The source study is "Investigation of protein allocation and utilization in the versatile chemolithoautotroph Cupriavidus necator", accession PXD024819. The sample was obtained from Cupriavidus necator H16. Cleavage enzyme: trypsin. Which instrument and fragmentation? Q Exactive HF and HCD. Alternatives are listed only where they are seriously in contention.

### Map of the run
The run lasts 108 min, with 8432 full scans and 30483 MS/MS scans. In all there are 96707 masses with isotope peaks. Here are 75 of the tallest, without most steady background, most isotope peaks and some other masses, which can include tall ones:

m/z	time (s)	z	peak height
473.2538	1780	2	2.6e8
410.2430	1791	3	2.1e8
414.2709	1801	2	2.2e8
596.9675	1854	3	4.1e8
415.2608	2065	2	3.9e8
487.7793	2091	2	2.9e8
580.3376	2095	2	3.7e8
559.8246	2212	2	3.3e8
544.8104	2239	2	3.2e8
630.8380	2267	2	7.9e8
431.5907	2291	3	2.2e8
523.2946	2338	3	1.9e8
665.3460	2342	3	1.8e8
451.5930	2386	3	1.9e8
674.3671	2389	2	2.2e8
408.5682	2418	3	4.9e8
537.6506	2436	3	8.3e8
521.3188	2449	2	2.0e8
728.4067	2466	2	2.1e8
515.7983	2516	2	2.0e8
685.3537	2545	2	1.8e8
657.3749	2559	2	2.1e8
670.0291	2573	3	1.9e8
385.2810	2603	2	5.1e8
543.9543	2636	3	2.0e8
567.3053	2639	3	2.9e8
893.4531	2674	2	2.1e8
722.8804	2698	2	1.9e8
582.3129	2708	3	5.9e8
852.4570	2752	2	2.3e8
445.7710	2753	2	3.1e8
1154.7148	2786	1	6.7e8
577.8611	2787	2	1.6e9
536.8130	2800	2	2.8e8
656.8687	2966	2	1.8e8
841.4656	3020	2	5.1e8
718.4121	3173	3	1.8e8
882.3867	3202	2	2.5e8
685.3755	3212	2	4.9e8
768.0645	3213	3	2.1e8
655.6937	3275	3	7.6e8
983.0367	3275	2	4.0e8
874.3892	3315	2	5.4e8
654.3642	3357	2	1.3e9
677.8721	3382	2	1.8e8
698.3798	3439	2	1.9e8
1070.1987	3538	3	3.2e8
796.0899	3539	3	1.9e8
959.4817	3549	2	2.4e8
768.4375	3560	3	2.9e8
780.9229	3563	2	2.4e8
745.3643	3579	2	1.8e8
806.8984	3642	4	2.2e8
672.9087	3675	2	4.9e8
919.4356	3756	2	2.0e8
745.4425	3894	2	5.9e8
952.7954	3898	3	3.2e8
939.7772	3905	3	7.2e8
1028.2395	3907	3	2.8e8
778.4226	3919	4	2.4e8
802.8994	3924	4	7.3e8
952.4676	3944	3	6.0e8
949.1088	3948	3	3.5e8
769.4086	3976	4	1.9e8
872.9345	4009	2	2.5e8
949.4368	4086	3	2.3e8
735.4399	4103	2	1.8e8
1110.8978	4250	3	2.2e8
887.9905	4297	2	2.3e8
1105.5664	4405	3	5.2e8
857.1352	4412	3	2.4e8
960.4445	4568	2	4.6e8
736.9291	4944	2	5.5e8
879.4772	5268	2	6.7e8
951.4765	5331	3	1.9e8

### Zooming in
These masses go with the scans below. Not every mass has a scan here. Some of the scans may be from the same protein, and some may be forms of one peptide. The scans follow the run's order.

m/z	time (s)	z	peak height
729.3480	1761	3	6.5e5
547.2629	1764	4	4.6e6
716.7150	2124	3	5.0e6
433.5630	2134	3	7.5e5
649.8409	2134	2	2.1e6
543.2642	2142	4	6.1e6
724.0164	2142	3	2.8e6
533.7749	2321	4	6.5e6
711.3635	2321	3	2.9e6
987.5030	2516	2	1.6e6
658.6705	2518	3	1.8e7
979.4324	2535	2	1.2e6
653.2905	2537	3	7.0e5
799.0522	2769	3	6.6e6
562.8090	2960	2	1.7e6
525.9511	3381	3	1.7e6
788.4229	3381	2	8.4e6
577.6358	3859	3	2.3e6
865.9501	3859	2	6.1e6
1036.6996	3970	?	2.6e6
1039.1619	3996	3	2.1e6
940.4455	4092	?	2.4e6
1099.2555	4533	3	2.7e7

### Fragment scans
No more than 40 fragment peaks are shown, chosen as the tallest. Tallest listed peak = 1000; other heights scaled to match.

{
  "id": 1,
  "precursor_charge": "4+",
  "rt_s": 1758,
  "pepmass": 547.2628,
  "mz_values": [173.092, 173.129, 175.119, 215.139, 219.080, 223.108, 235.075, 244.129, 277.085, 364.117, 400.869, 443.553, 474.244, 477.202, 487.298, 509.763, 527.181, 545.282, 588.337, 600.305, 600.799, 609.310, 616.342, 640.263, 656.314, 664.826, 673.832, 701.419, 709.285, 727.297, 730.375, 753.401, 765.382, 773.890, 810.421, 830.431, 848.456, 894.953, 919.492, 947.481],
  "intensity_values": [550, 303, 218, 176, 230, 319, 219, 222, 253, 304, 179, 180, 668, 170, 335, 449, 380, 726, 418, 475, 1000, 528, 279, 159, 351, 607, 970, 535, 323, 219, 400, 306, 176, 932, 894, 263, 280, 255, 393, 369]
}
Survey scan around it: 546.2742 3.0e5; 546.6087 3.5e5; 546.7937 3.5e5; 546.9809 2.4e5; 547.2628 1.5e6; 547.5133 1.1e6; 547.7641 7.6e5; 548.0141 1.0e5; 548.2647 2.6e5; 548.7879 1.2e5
Fragment matches:
175.12	y1+
487.30	y4+
616.34	y5+
753.40	y6+
810.42	y7+
947.48	y8+
474.24	y8++
509.76	y9++
545.28	y10++
609.31	y11++
673.83	y12++
730.38	y13++
773.89	y14++
830.43	y15++
894.95	y16++
527.18	b4+
640.26	b5+
727.30	b6+
600.31	y11-H2O++
600.80	y11-NH3++
664.83	y12-H2O++
765.38	y14-NH3++
709.29	b6-H2O+
223.11	a2+
235.08	internal SM(+15.99)
277.09	internal M(+15.99)E
364.12	internal SM(+15.99)E
477.20	internal SM(+15.99)EI
Possible identities:
1. YSM(+15.99)EISLEQAAHGHEAQIR (99%)
From: Chaperone protein DnaJ (dnaJ, Q0K758)
Likely co-fragmented peptide: TAAM(+15.99)LAEQLK (2+, m/z 546.29): b2+ 173.09, b3+ 244.13, y5+ 588.34, y6+ 701.42, y7+ 848.46, y8+ 919.49

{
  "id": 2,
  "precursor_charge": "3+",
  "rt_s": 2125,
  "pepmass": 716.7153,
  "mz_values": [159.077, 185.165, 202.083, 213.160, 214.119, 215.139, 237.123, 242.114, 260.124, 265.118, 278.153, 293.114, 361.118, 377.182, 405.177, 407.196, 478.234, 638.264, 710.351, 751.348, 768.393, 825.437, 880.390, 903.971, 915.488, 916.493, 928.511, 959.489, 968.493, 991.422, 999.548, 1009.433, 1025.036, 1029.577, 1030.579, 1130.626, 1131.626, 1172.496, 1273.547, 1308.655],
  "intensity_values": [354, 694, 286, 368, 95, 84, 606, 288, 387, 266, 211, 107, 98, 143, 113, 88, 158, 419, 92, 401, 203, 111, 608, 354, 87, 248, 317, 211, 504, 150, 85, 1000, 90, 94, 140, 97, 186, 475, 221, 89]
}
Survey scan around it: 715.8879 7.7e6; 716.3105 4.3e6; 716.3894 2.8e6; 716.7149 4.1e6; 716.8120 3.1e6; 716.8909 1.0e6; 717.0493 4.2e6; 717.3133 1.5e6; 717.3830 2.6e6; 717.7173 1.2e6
Fragment matches:
928.51	y9+
999.55	y10+
1308.66	y13+
768.39	y15++
903.97	y18++
968.49	y19++
1025.04	y20++
213.16	b2+
710.35	y14-NH3++
959.49	y19-H2O++
185.17	a2+
Possible identities:
1. VLEGTIVQGDHAPAALTAQEK (90%)
From: 2-Polyprenylphenol hydroxylase (H16_A3024, Q0K7C2)
Likely co-fragmented peptide: SATYEEIC(+57.02)AEMK (2+, m/z 716.31): b2+ 159.08, b3+ 260.12, y2+ 278.15, y3+ 407.20, y4+ 478.23, y5+ 638.26, y6+ 751.35, y7+ 880.39, y8+ 1009.43, y9+ 1172.50, y10+ 1273.55

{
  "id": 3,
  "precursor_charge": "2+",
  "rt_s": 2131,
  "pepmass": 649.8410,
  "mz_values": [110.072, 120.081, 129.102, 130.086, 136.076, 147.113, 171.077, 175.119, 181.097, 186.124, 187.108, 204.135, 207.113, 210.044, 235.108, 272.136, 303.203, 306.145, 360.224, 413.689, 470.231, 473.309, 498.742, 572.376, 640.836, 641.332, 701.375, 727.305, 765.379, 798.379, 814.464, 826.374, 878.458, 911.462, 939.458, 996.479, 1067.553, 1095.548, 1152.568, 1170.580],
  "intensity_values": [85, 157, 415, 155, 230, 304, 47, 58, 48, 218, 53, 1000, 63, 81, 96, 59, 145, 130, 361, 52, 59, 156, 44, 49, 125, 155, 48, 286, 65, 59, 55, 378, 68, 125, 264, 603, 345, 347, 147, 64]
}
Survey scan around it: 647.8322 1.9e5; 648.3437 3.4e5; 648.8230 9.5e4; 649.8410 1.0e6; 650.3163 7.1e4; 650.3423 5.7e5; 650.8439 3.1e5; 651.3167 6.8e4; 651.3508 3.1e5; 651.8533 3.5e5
Fragment matches:
147.11	y1+
204.14	y2+
303.20	y3+
360.22	y4+
473.31	y5+
572.38	y6+
272.14	b2+
727.31	b5+
826.37	b6+
413.69	b6++
939.46	b7+
470.23	b7++
996.48	b8+
498.74	b8++
1095.55	b9+
1152.57	b10+
129.10	y1-H2O+
130.09	y1-NH3+
186.12	y2-H2O+
187.11	y2-NH3+
798.38	a6+
911.46	a7+
1067.55	a9+
640.84	precursor-H2O++
641.33	precursor-NH3++
136.08	imm Y
Possible identities:
1. RDYYEVLGVGK (99%)
From: Chaperone protein DnaJ (dnaJ, Q0K758)

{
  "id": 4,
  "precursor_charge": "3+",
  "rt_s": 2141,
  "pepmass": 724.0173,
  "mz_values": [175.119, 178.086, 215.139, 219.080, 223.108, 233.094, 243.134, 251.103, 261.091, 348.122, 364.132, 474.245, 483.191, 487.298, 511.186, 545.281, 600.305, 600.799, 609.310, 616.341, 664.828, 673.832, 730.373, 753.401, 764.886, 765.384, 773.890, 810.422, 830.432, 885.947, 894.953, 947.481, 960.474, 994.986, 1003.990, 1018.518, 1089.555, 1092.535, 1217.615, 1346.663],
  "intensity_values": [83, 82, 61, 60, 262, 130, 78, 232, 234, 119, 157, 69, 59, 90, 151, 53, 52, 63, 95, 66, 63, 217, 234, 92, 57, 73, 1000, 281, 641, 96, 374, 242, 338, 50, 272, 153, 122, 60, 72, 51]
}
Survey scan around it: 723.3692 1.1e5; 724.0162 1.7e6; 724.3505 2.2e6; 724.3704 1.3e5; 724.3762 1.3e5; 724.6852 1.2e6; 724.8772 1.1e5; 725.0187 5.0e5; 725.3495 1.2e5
Compared with scan 1, the neutral mass is about 15.99 Da lighter. The peaks in common include scan 1's y8++, y10++, y11++, y12++, y13++, y14++, y15++ and y16++. Moved by the same mass: that scan's b4+ to 511.19.
Fragment matches:
175.12	y1+
487.30	y4+
616.34	y5+
753.40	y6+
810.42	y7+
947.48	y8+
474.25	y8++
1018.52	y9+
1089.56	y10+
545.28	y10++
1217.62	y11+
609.31	y11++
1346.66	y12+
673.83	y12++
730.37	y13++
773.89	y14++
830.43	y15++
894.95	y16++
960.47	y17++
1003.99	y18++
251.10	b2+
511.19	b4+
600.31	y11-H2O++
600.80	y11-NH3++
664.83	y12-H2O++
764.89	y14-H2O++
765.38	y14-NH3++
885.95	y16-H2O++
994.99	y18-H2O++
233.09	b2-H2O+
364.13	b3-H2O+
223.11	a2+
483.19	a4+
215.14	internal EI-CO
219.08	internal SM
243.13	internal EI
261.09	internal ME
348.12	internal SME
Possible identities:
1. YSMEISLEQAAHGHEAQIR (99%)
From: Chaperone protein DnaJ (dnaJ, Q0K758)

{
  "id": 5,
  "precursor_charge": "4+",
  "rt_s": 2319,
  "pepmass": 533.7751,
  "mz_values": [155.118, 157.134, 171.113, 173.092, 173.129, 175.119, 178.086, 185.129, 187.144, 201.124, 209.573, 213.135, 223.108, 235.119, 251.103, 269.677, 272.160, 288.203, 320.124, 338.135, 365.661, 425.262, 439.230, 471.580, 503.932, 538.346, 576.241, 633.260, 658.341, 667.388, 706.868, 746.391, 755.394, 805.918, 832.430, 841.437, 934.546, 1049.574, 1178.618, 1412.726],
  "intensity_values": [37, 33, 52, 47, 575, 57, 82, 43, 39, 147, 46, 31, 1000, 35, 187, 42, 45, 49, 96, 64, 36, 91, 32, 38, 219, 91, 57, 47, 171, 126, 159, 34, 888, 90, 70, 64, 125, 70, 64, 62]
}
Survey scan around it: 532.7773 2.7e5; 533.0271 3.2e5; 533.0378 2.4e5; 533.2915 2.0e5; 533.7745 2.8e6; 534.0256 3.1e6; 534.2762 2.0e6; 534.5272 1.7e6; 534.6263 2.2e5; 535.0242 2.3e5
Fragment matches:
175.12	y1+
288.20	y2+
425.26	y3+
213.14	y3++
538.35	y4+
269.68	y4++
667.39	y5+
934.55	y8+
1049.57	y9+
1178.62	y10+
658.34	y11++
439.23	y11+++
1412.73	y12+
706.87	y12++
471.58	y12+++
755.39	y13++
503.93	y13+++
805.92	y14++
841.44	y15++
251.10	b2+
338.14	b3+
746.39	y13-H2O++
832.43	y15-H2O++
320.12	b3-H2O+
223.11	a2+
157.13	internal IA-CO
173.09	internal AT
173.13	internal SI-CO
185.13	internal IA
201.12	internal SI
235.12	internal PH
272.16	internal SIA
576.24	internal PPHED
633.26	internal PPHEDG
Possible identities:
1. SYSIATPPHEDGPIELHIR (99%)
From: 2-Polyprenylphenol hydroxylase (H16_A3024, Q0K7C2)

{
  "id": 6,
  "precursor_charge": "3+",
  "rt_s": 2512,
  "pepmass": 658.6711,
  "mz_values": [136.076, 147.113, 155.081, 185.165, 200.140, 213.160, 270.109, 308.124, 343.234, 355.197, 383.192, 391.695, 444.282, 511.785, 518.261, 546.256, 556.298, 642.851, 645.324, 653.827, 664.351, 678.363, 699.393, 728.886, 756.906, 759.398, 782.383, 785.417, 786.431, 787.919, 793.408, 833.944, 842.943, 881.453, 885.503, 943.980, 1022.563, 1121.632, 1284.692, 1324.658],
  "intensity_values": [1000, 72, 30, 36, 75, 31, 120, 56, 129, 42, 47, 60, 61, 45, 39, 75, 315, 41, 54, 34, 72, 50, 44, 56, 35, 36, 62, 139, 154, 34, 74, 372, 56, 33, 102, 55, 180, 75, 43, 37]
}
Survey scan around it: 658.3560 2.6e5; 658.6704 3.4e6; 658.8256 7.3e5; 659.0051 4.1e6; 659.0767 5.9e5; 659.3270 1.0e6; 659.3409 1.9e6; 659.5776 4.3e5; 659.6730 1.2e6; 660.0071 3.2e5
Fragment matches:
147.11	y1+
343.23	y3+
444.28	y4+
786.43	y7+
885.50	y8+
1022.56	y9+
511.79	y9++
1121.63	y10+
1284.69	y11+
642.85	y11++
699.39	y12++
756.91	y13++
785.42	y14++
833.94	y15++
943.98	y17++
308.12	b3+
556.30	y5-NH3+
155.08	internal PG
270.11	internal PGD
383.19	internal PGDL
546.26	internal PGDLY
645.32	internal PGDLYV
136.08	imm Y
Possible identities:
1. SGYPGDLYVHVNVETPVK (99%)
From: Chaperone protein DnaJ (dnaJ, Q0K758)

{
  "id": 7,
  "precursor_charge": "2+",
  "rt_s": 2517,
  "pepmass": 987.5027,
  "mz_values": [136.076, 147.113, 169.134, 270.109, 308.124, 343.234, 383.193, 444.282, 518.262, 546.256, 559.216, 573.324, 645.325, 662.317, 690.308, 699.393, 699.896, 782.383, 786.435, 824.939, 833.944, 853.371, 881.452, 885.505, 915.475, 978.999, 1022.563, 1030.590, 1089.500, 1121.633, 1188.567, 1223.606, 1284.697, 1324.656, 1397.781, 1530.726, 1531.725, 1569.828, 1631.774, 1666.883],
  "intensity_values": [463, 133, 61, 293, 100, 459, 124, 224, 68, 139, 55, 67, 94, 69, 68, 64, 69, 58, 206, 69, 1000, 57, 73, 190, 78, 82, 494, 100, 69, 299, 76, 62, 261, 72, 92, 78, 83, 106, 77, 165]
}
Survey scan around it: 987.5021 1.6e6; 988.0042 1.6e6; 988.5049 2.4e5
The same neutral mass as scan 6, at another charge and at about the same time. Shared peaks include that scan's y4+, y7+, y8+, y9+, y10+, y11+, y12++ and y15++.
Fragment matches:
147.11	y1+
343.23	y3+
444.28	y4+
573.32	y5+
786.44	y7+
885.51	y8+
1022.56	y9+
1121.63	y10+
1284.70	y11+
1397.78	y12+
699.39	y12++
1569.83	y14+
1666.88	y15+
833.94	y15++
915.48	y16++
308.12	b3+
690.31	b7+
853.37	b8+
1089.50	b10+
1188.57	b11+
1530.73	b14+
1631.77	b15+
824.94	y15-H2O++
559.22	b6-H2O+
662.32	a7+
270.11	internal PGD
383.19	internal PGDL
546.26	internal PGDLY
645.33	internal PGDLYV
136.08	imm Y
699.90	y12++ iso1
1531.73	b14+ iso1
Possible identities:
1. SGYPGDLYVHVNVETPVK (99%)
From: Chaperone protein DnaJ (dnaJ, Q0K758)

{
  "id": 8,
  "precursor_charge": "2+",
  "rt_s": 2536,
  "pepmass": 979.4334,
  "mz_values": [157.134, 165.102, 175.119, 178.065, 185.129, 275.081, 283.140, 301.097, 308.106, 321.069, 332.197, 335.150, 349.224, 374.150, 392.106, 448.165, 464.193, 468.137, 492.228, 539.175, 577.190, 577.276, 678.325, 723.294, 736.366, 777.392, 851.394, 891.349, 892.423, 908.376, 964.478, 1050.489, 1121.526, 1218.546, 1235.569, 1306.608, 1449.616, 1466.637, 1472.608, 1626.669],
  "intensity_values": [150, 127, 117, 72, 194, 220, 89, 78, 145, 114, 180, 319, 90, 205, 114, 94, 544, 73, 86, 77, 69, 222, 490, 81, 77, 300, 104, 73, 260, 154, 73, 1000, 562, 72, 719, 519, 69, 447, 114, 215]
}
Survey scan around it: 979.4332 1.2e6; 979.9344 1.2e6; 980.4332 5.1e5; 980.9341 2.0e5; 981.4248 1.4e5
Fragment matches:
175.12	y1+
335.15	y2+
464.19	y3+
577.28	y4+
678.33	y5+
777.39	y6+
892.42	y7+
1050.49	y9+
1121.53	y10+
1235.57	y11+
1306.61	y12+
1466.64	y13+
1626.67	y14+
185.13	b2+
332.20	b3+
492.23	b4+
723.29	b6+
908.38	b8+
1218.55	y11-NH3+
1449.62	y13-NH3+
891.35	b8-NH3+
157.13	a2+
308.11	internal FC(+57.02)
321.07	internal C(+57.02)C(+57.02)
392.11	internal C(+57.02)C(+57.02)A
468.14	internal FC(+57.02)C(+57.02)
539.18	internal FC(+57.02)C(+57.02)A
Possible identities:
1. ALFC(+57.02)C(+57.02)ANAASDVTIEC(+57.02)R (99%)
From: 2-Polyprenylphenol hydroxylase (H16_A3024, Q0K7C2)

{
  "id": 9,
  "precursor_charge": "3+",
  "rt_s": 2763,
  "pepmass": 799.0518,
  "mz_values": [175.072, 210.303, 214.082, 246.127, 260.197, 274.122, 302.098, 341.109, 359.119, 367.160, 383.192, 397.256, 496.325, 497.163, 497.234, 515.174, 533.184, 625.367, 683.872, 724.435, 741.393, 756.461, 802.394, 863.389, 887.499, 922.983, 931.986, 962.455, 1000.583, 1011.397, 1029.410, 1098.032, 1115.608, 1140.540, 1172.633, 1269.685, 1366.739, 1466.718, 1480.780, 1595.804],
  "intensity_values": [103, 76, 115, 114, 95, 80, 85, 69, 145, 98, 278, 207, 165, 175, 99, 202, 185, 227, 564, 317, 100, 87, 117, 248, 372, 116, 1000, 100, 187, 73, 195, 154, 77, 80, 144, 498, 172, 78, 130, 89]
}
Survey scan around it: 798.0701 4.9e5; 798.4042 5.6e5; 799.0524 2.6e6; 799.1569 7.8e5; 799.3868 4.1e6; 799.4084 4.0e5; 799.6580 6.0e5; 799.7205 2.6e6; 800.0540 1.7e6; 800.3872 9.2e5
Fragment matches:
260.20	y2+
397.26	y3+
496.33	y4+
625.37	y5+
724.44	y6+
887.50	y7+
1000.58	y8+
1115.61	y9+
1172.63	y10+
1269.69	y11+
1366.74	y12+
683.87	y12++
1480.78	y14+
1595.80	y15+
931.99	y18++
175.07	b2+
533.18	b6+
1029.41	b12+
922.98	y18-H2O++
214.08	b3-H2O+
515.17	b6-H2O+
1011.40	b12-H2O+
302.10	internal N(+0.98)GE
359.12	internal GN(+0.98)GE
367.16	internal PPGD
383.19	internal PGIN(+0.98)
497.23	internal PGIN(+0.98)GG
Possible identities:
1. SSGN(+0.98)GEPGIN(+0.98)GGPPGDLYVEVHIK (95%)
From: Chaperone protein DnaJ (dnaJ, Q0K758)

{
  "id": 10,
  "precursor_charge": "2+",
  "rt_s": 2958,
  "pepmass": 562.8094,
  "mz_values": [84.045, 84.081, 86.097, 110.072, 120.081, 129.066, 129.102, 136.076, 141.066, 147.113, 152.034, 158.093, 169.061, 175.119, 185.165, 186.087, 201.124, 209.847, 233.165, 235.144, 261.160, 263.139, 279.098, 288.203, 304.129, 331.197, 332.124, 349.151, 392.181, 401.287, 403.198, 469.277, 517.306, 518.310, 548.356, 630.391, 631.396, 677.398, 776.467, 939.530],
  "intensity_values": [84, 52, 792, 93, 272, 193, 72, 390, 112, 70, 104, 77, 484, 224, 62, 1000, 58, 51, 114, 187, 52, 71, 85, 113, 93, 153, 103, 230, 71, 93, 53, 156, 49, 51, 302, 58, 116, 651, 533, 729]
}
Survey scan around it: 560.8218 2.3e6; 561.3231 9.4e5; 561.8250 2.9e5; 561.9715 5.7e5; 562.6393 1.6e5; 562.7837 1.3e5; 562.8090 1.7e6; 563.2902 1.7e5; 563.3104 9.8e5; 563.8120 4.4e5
Fragment matches:
175.12	y1+
288.20	y2+
401.29	y3+
548.36	y4+
677.40	y5+
776.47	y6+
939.53	y7+
186.09	b2+
349.15	b3+
169.06	b2-NH3+
332.12	b3-NH3+
158.09	a2+
233.17	internal FL-CO
235.14	internal YV-CO
261.16	internal FL
263.14	internal YV
392.18	internal YVE
84.05	imm E-H2O
86.10	imm L/I
120.08	imm F
136.08	imm Y
Possible identities:
1. GQYVEFLLR (99%)
From: 2-Polyprenylphenol hydroxylase (H16_A3024, Q0K7C2)

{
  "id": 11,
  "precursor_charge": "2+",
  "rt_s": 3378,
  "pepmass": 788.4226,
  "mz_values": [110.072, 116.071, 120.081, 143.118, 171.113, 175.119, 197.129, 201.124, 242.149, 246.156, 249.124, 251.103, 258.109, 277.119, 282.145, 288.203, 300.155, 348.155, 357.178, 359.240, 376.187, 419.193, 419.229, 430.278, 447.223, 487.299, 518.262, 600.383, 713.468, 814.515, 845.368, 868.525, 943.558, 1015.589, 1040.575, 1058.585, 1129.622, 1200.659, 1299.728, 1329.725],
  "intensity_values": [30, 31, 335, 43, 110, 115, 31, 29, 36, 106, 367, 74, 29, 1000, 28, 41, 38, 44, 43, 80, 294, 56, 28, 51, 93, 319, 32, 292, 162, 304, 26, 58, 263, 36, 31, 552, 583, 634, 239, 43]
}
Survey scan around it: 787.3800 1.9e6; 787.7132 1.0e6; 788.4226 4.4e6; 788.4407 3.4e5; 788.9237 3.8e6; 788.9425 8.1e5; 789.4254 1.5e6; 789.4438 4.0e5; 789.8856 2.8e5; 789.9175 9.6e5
Fragment matches:
175.12	y1+
288.20	y2+
359.24	y3+
430.28	y4+
487.30	y5+
600.38	y6+
713.47	y7+
814.52	y8+
943.56	y9+
1058.59	y10+
1129.62	y11+
1200.66	y12+
1299.73	y13+
277.12	b2+
376.19	b3+
447.22	b4+
518.26	b5+
1040.58	y10-H2O+
845.37	b8-H2O+
249.12	a2+
419.23	a4+
143.12	internal VA-CO
171.11	internal VA
242.15	internal VAA
258.11	internal AAD
282.15	internal EVA-H2O
300.16	internal EVA
357.18	internal VAAD
120.08	imm F
Possible identities:
1. FEVAADETILGAALR (99%)
From: 2-Polyprenylphenol hydroxylase (H16_A3024, Q0K7C2)

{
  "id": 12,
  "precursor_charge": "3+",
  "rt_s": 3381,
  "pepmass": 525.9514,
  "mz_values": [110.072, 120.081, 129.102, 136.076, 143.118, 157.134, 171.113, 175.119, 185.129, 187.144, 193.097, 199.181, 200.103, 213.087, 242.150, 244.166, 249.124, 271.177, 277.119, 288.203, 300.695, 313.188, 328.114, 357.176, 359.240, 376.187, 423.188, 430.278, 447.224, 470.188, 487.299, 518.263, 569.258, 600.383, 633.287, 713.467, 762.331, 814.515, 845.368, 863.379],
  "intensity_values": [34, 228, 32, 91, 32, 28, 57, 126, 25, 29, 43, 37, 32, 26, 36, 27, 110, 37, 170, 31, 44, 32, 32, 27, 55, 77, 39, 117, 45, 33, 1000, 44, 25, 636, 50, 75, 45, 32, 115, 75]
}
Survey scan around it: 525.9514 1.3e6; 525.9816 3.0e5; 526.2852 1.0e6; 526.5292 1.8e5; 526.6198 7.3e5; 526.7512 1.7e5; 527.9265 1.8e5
The same neutral mass as scan 11, at another charge and at about the same time. Recurring here: scan 11's y1+, y2+, y3+, y4+, y5+, y6+, y7+ and y8+.
Fragment matches:
175.12	y1+
288.20	y2+
359.24	y3+
430.28	y4+
487.30	y5+
600.38	y6+
300.70	y6++
713.47	y7+
814.52	y8+
277.12	b2+
376.19	b3+
447.22	b4+
518.26	b5+
633.29	b6+
762.33	b7+
863.38	b8+
271.18	y2-NH3+
845.37	b8-H2O+
249.12	a2+
143.12	internal VA-CO
157.13	internal AL-CO
171.11	internal VA
185.13	internal AL
200.10	internal GAA
242.15	internal VAA
313.19	internal LGAA
357.18	internal VAAD
120.08	imm F
Possible identities:
1. FEVAADETILGAALR (99%)
From: 2-Polyprenylphenol hydroxylase (H16_A3024, Q0K7C2)

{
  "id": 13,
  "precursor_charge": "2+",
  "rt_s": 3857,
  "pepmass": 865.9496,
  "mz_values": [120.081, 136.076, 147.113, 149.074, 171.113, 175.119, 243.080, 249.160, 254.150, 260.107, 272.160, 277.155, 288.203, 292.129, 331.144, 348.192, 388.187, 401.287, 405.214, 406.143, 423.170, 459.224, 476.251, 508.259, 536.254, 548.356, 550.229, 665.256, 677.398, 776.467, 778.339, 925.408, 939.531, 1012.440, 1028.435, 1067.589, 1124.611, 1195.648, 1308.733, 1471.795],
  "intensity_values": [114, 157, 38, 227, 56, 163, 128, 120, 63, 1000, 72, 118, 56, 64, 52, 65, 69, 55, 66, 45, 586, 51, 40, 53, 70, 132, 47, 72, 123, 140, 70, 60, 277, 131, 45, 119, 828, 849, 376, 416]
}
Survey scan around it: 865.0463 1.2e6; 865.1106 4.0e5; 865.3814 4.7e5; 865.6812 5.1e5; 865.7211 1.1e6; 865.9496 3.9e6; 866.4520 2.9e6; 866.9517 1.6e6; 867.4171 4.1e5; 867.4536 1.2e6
Compared with scan 10, this peptide measures about 606.28 Da heavier. Shared peaks include that scan's y1+, y2+, y3+, y4+, y5+, y6+ and y7+.
Fragment matches:
175.12	y1+
288.20	y2+
401.29	y3+
548.36	y4+
677.40	y5+
776.47	y6+
939.53	y7+
1067.59	y8+
1124.61	y9+
1195.65	y10+
1308.73	y11+
1471.80	y12+
260.11	b2+
423.17	b3+
536.25	b4+
243.08	b2-NH3+
406.14	b3-NH3+
508.26	a4+
249.16	internal YL-CO
277.16	internal YL
292.13	internal QY
348.19	internal YLA
405.21	internal QYL
476.25	internal QYLA
120.08	imm F
136.08	imm Y
Possible identities:
1. MQYLAGQYVEFLLR (99%)
From: 2-Polyprenylphenol hydroxylase (H16_A3024, Q0K7C2)

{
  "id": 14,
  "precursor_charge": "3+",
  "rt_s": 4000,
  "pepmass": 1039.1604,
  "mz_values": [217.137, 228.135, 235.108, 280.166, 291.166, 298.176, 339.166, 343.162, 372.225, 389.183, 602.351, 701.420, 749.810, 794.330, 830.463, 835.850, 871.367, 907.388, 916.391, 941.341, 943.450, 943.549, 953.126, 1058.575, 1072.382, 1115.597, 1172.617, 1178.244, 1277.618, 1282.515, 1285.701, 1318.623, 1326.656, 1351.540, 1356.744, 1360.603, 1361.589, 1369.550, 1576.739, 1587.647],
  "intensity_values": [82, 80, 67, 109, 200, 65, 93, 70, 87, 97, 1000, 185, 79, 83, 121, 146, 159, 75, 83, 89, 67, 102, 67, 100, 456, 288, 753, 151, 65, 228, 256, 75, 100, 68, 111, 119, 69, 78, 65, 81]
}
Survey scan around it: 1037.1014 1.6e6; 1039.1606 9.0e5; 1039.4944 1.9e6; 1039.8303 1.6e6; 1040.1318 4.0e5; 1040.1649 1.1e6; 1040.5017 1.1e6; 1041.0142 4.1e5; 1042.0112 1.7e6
Fragment matches:
291.17	y3+
602.35	y6+
701.42	y7+
830.46	y8+
943.55	y9+
1058.58	y10+
1115.60	y11+
1172.62	y12+
1285.70	y13+
1356.74	y14+
941.34	b8+
1072.38	b9+
1282.52	b11+
1369.55	b12+
1587.65	b14+
794.33	b14++
1351.54	b12-H2O+
749.81	b13-H2O++
835.85	b15-H2O++
871.37	b16-H2O++
907.39	b17-NH3++
228.14	internal LGG
235.11	internal SF
280.17	internal PIS-H2O
298.18	internal PIS
343.16	internal LGGD
Possible identities:
1. DGDDLHC(+57.02)QMPISFATAALGGDLEVPTLSGK (99%)
From: Chaperone protein DnaJ (dnaJ, Q0K758)

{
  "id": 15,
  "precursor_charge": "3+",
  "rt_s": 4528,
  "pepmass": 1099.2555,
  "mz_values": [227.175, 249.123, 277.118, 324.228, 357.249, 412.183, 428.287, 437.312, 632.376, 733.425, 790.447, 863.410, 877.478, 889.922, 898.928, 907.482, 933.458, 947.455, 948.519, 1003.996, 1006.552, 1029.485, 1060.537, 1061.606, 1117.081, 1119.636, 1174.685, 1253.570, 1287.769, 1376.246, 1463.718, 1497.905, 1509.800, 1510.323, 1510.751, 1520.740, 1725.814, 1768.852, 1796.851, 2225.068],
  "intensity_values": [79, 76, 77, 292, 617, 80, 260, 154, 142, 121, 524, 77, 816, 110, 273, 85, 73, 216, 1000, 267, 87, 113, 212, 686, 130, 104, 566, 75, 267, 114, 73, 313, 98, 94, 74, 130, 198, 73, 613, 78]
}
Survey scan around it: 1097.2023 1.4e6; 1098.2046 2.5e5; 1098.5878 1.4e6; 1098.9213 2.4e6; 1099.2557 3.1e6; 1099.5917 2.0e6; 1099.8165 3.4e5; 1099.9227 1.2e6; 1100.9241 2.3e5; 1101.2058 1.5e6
Fragment matches:
357.25	y3+
428.29	y4+
632.38	y6+
733.43	y7+
790.45	y8+
877.48	y9+
948.52	y10+
1061.61	y11+
1174.69	y12+
1287.77	y13+
1497.91	y15+
1006.55	y29+++
277.12	b2+
1725.81	b15+
863.41	b15++
1796.85	b16+
898.93	b16++
947.46	b17++
1004.00	b18++
1060.54	b19++
1117.08	b20++
889.92	b16-H2O++
249.12	a2+
1768.85	a16+
227.18	internal II
324.23	internal PII
437.31	internal PIIL
Possible identities:
1. FEGPLGSFFLREESEAPIILLASGTGFAPIK isolated at M+2 (90%)
From: 2-Polyprenylphenol hydroxylase (H16_A3024, Q0K7C2)

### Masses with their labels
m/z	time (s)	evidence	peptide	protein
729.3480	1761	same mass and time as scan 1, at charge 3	YSM(+15.99)EISLEQAAHGHEAQIR	dnaJ
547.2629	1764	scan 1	YSM(+15.99)EISLEQAAHGHEAQIR	dnaJ
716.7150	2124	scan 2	VLEGTIVQGDHAPAALTAQEK	2-Polyprenylphenol hydroxylase (Q0K7C2)
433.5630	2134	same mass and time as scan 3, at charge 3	RDYYEVLGVGK	dnaJ
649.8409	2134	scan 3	RDYYEVLGVGK	dnaJ
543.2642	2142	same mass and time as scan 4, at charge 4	YSMEISLEQAAHGHEAQIR	dnaJ
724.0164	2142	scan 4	YSMEISLEQAAHGHEAQIR	dnaJ
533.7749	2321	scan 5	SYSIATPPHEDGPIELHIR	2-Polyprenylphenol hydroxylase (Q0K7C2)
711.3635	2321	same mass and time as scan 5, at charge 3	SYSIATPPHEDGPIELHIR	2-Polyprenylphenol hydroxylase (Q0K7C2)
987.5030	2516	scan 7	SGYPGDLYVHVNVETPVK	dnaJ
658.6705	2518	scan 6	SGYPGDLYVHVNVETPVK	dnaJ
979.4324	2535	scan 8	ALFC(+57.02)C(+57.02)ANAASDVTIEC(+57.02)R	2-Polyprenylphenol hydroxylase (Q0K7C2)
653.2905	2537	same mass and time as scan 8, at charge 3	ALFC(+57.02)C(+57.02)ANAASDVTIEC(+57.02)R	2-Polyprenylphenol hydroxylase (Q0K7C2)
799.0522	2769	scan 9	SSGN(+0.98)GEPGIN(+0.98)GGPPGDLYVEVHIK	dnaJ
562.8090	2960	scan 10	GQYVEFLLR	2-Polyprenylphenol hydroxylase (Q0K7C2)
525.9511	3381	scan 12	FEVAADETILGAALR	2-Polyprenylphenol hydroxylase (Q0K7C2)
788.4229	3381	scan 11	FEVAADETILGAALR	2-Polyprenylphenol hydroxylase (Q0K7C2)
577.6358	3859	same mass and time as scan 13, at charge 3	MQYLAGQYVEFLLR	2-Polyprenylphenol hydroxylase (Q0K7C2)
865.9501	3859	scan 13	MQYLAGQYVEFLLR	2-Polyprenylphenol hydroxylase (Q0K7C2)
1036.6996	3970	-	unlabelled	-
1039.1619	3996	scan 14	DGDDLHC(+57.02)QMPISFATAALGGDLEVPTLSGK	dnaJ
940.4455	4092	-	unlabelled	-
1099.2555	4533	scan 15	FEGPLGSFFLREESEAPIILLASGTGFAPIK isolated at M+2	2-Polyprenylphenol hydroxylase (Q0K7C2)

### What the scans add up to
- Scans 1, 3, 4, 6, 7, 9 and 14: 5 peptides of Chaperone protein DnaJ (dnaJ, Q0K758). These scans cover residues 4-14, 129-147, 238-261, 269-298 and 325-342 of its 381 residues.
- Scans 2, 5, 8, 10, 11, 12, 13 and 15: 7 peptides of 2-Polyprenylphenol hydroxylase (H16_A3024, Q0K7C2). These scans cover residues 14-28, 49-69, 74-90, 130-143, 149-167 and 196-226 of its 352 residues.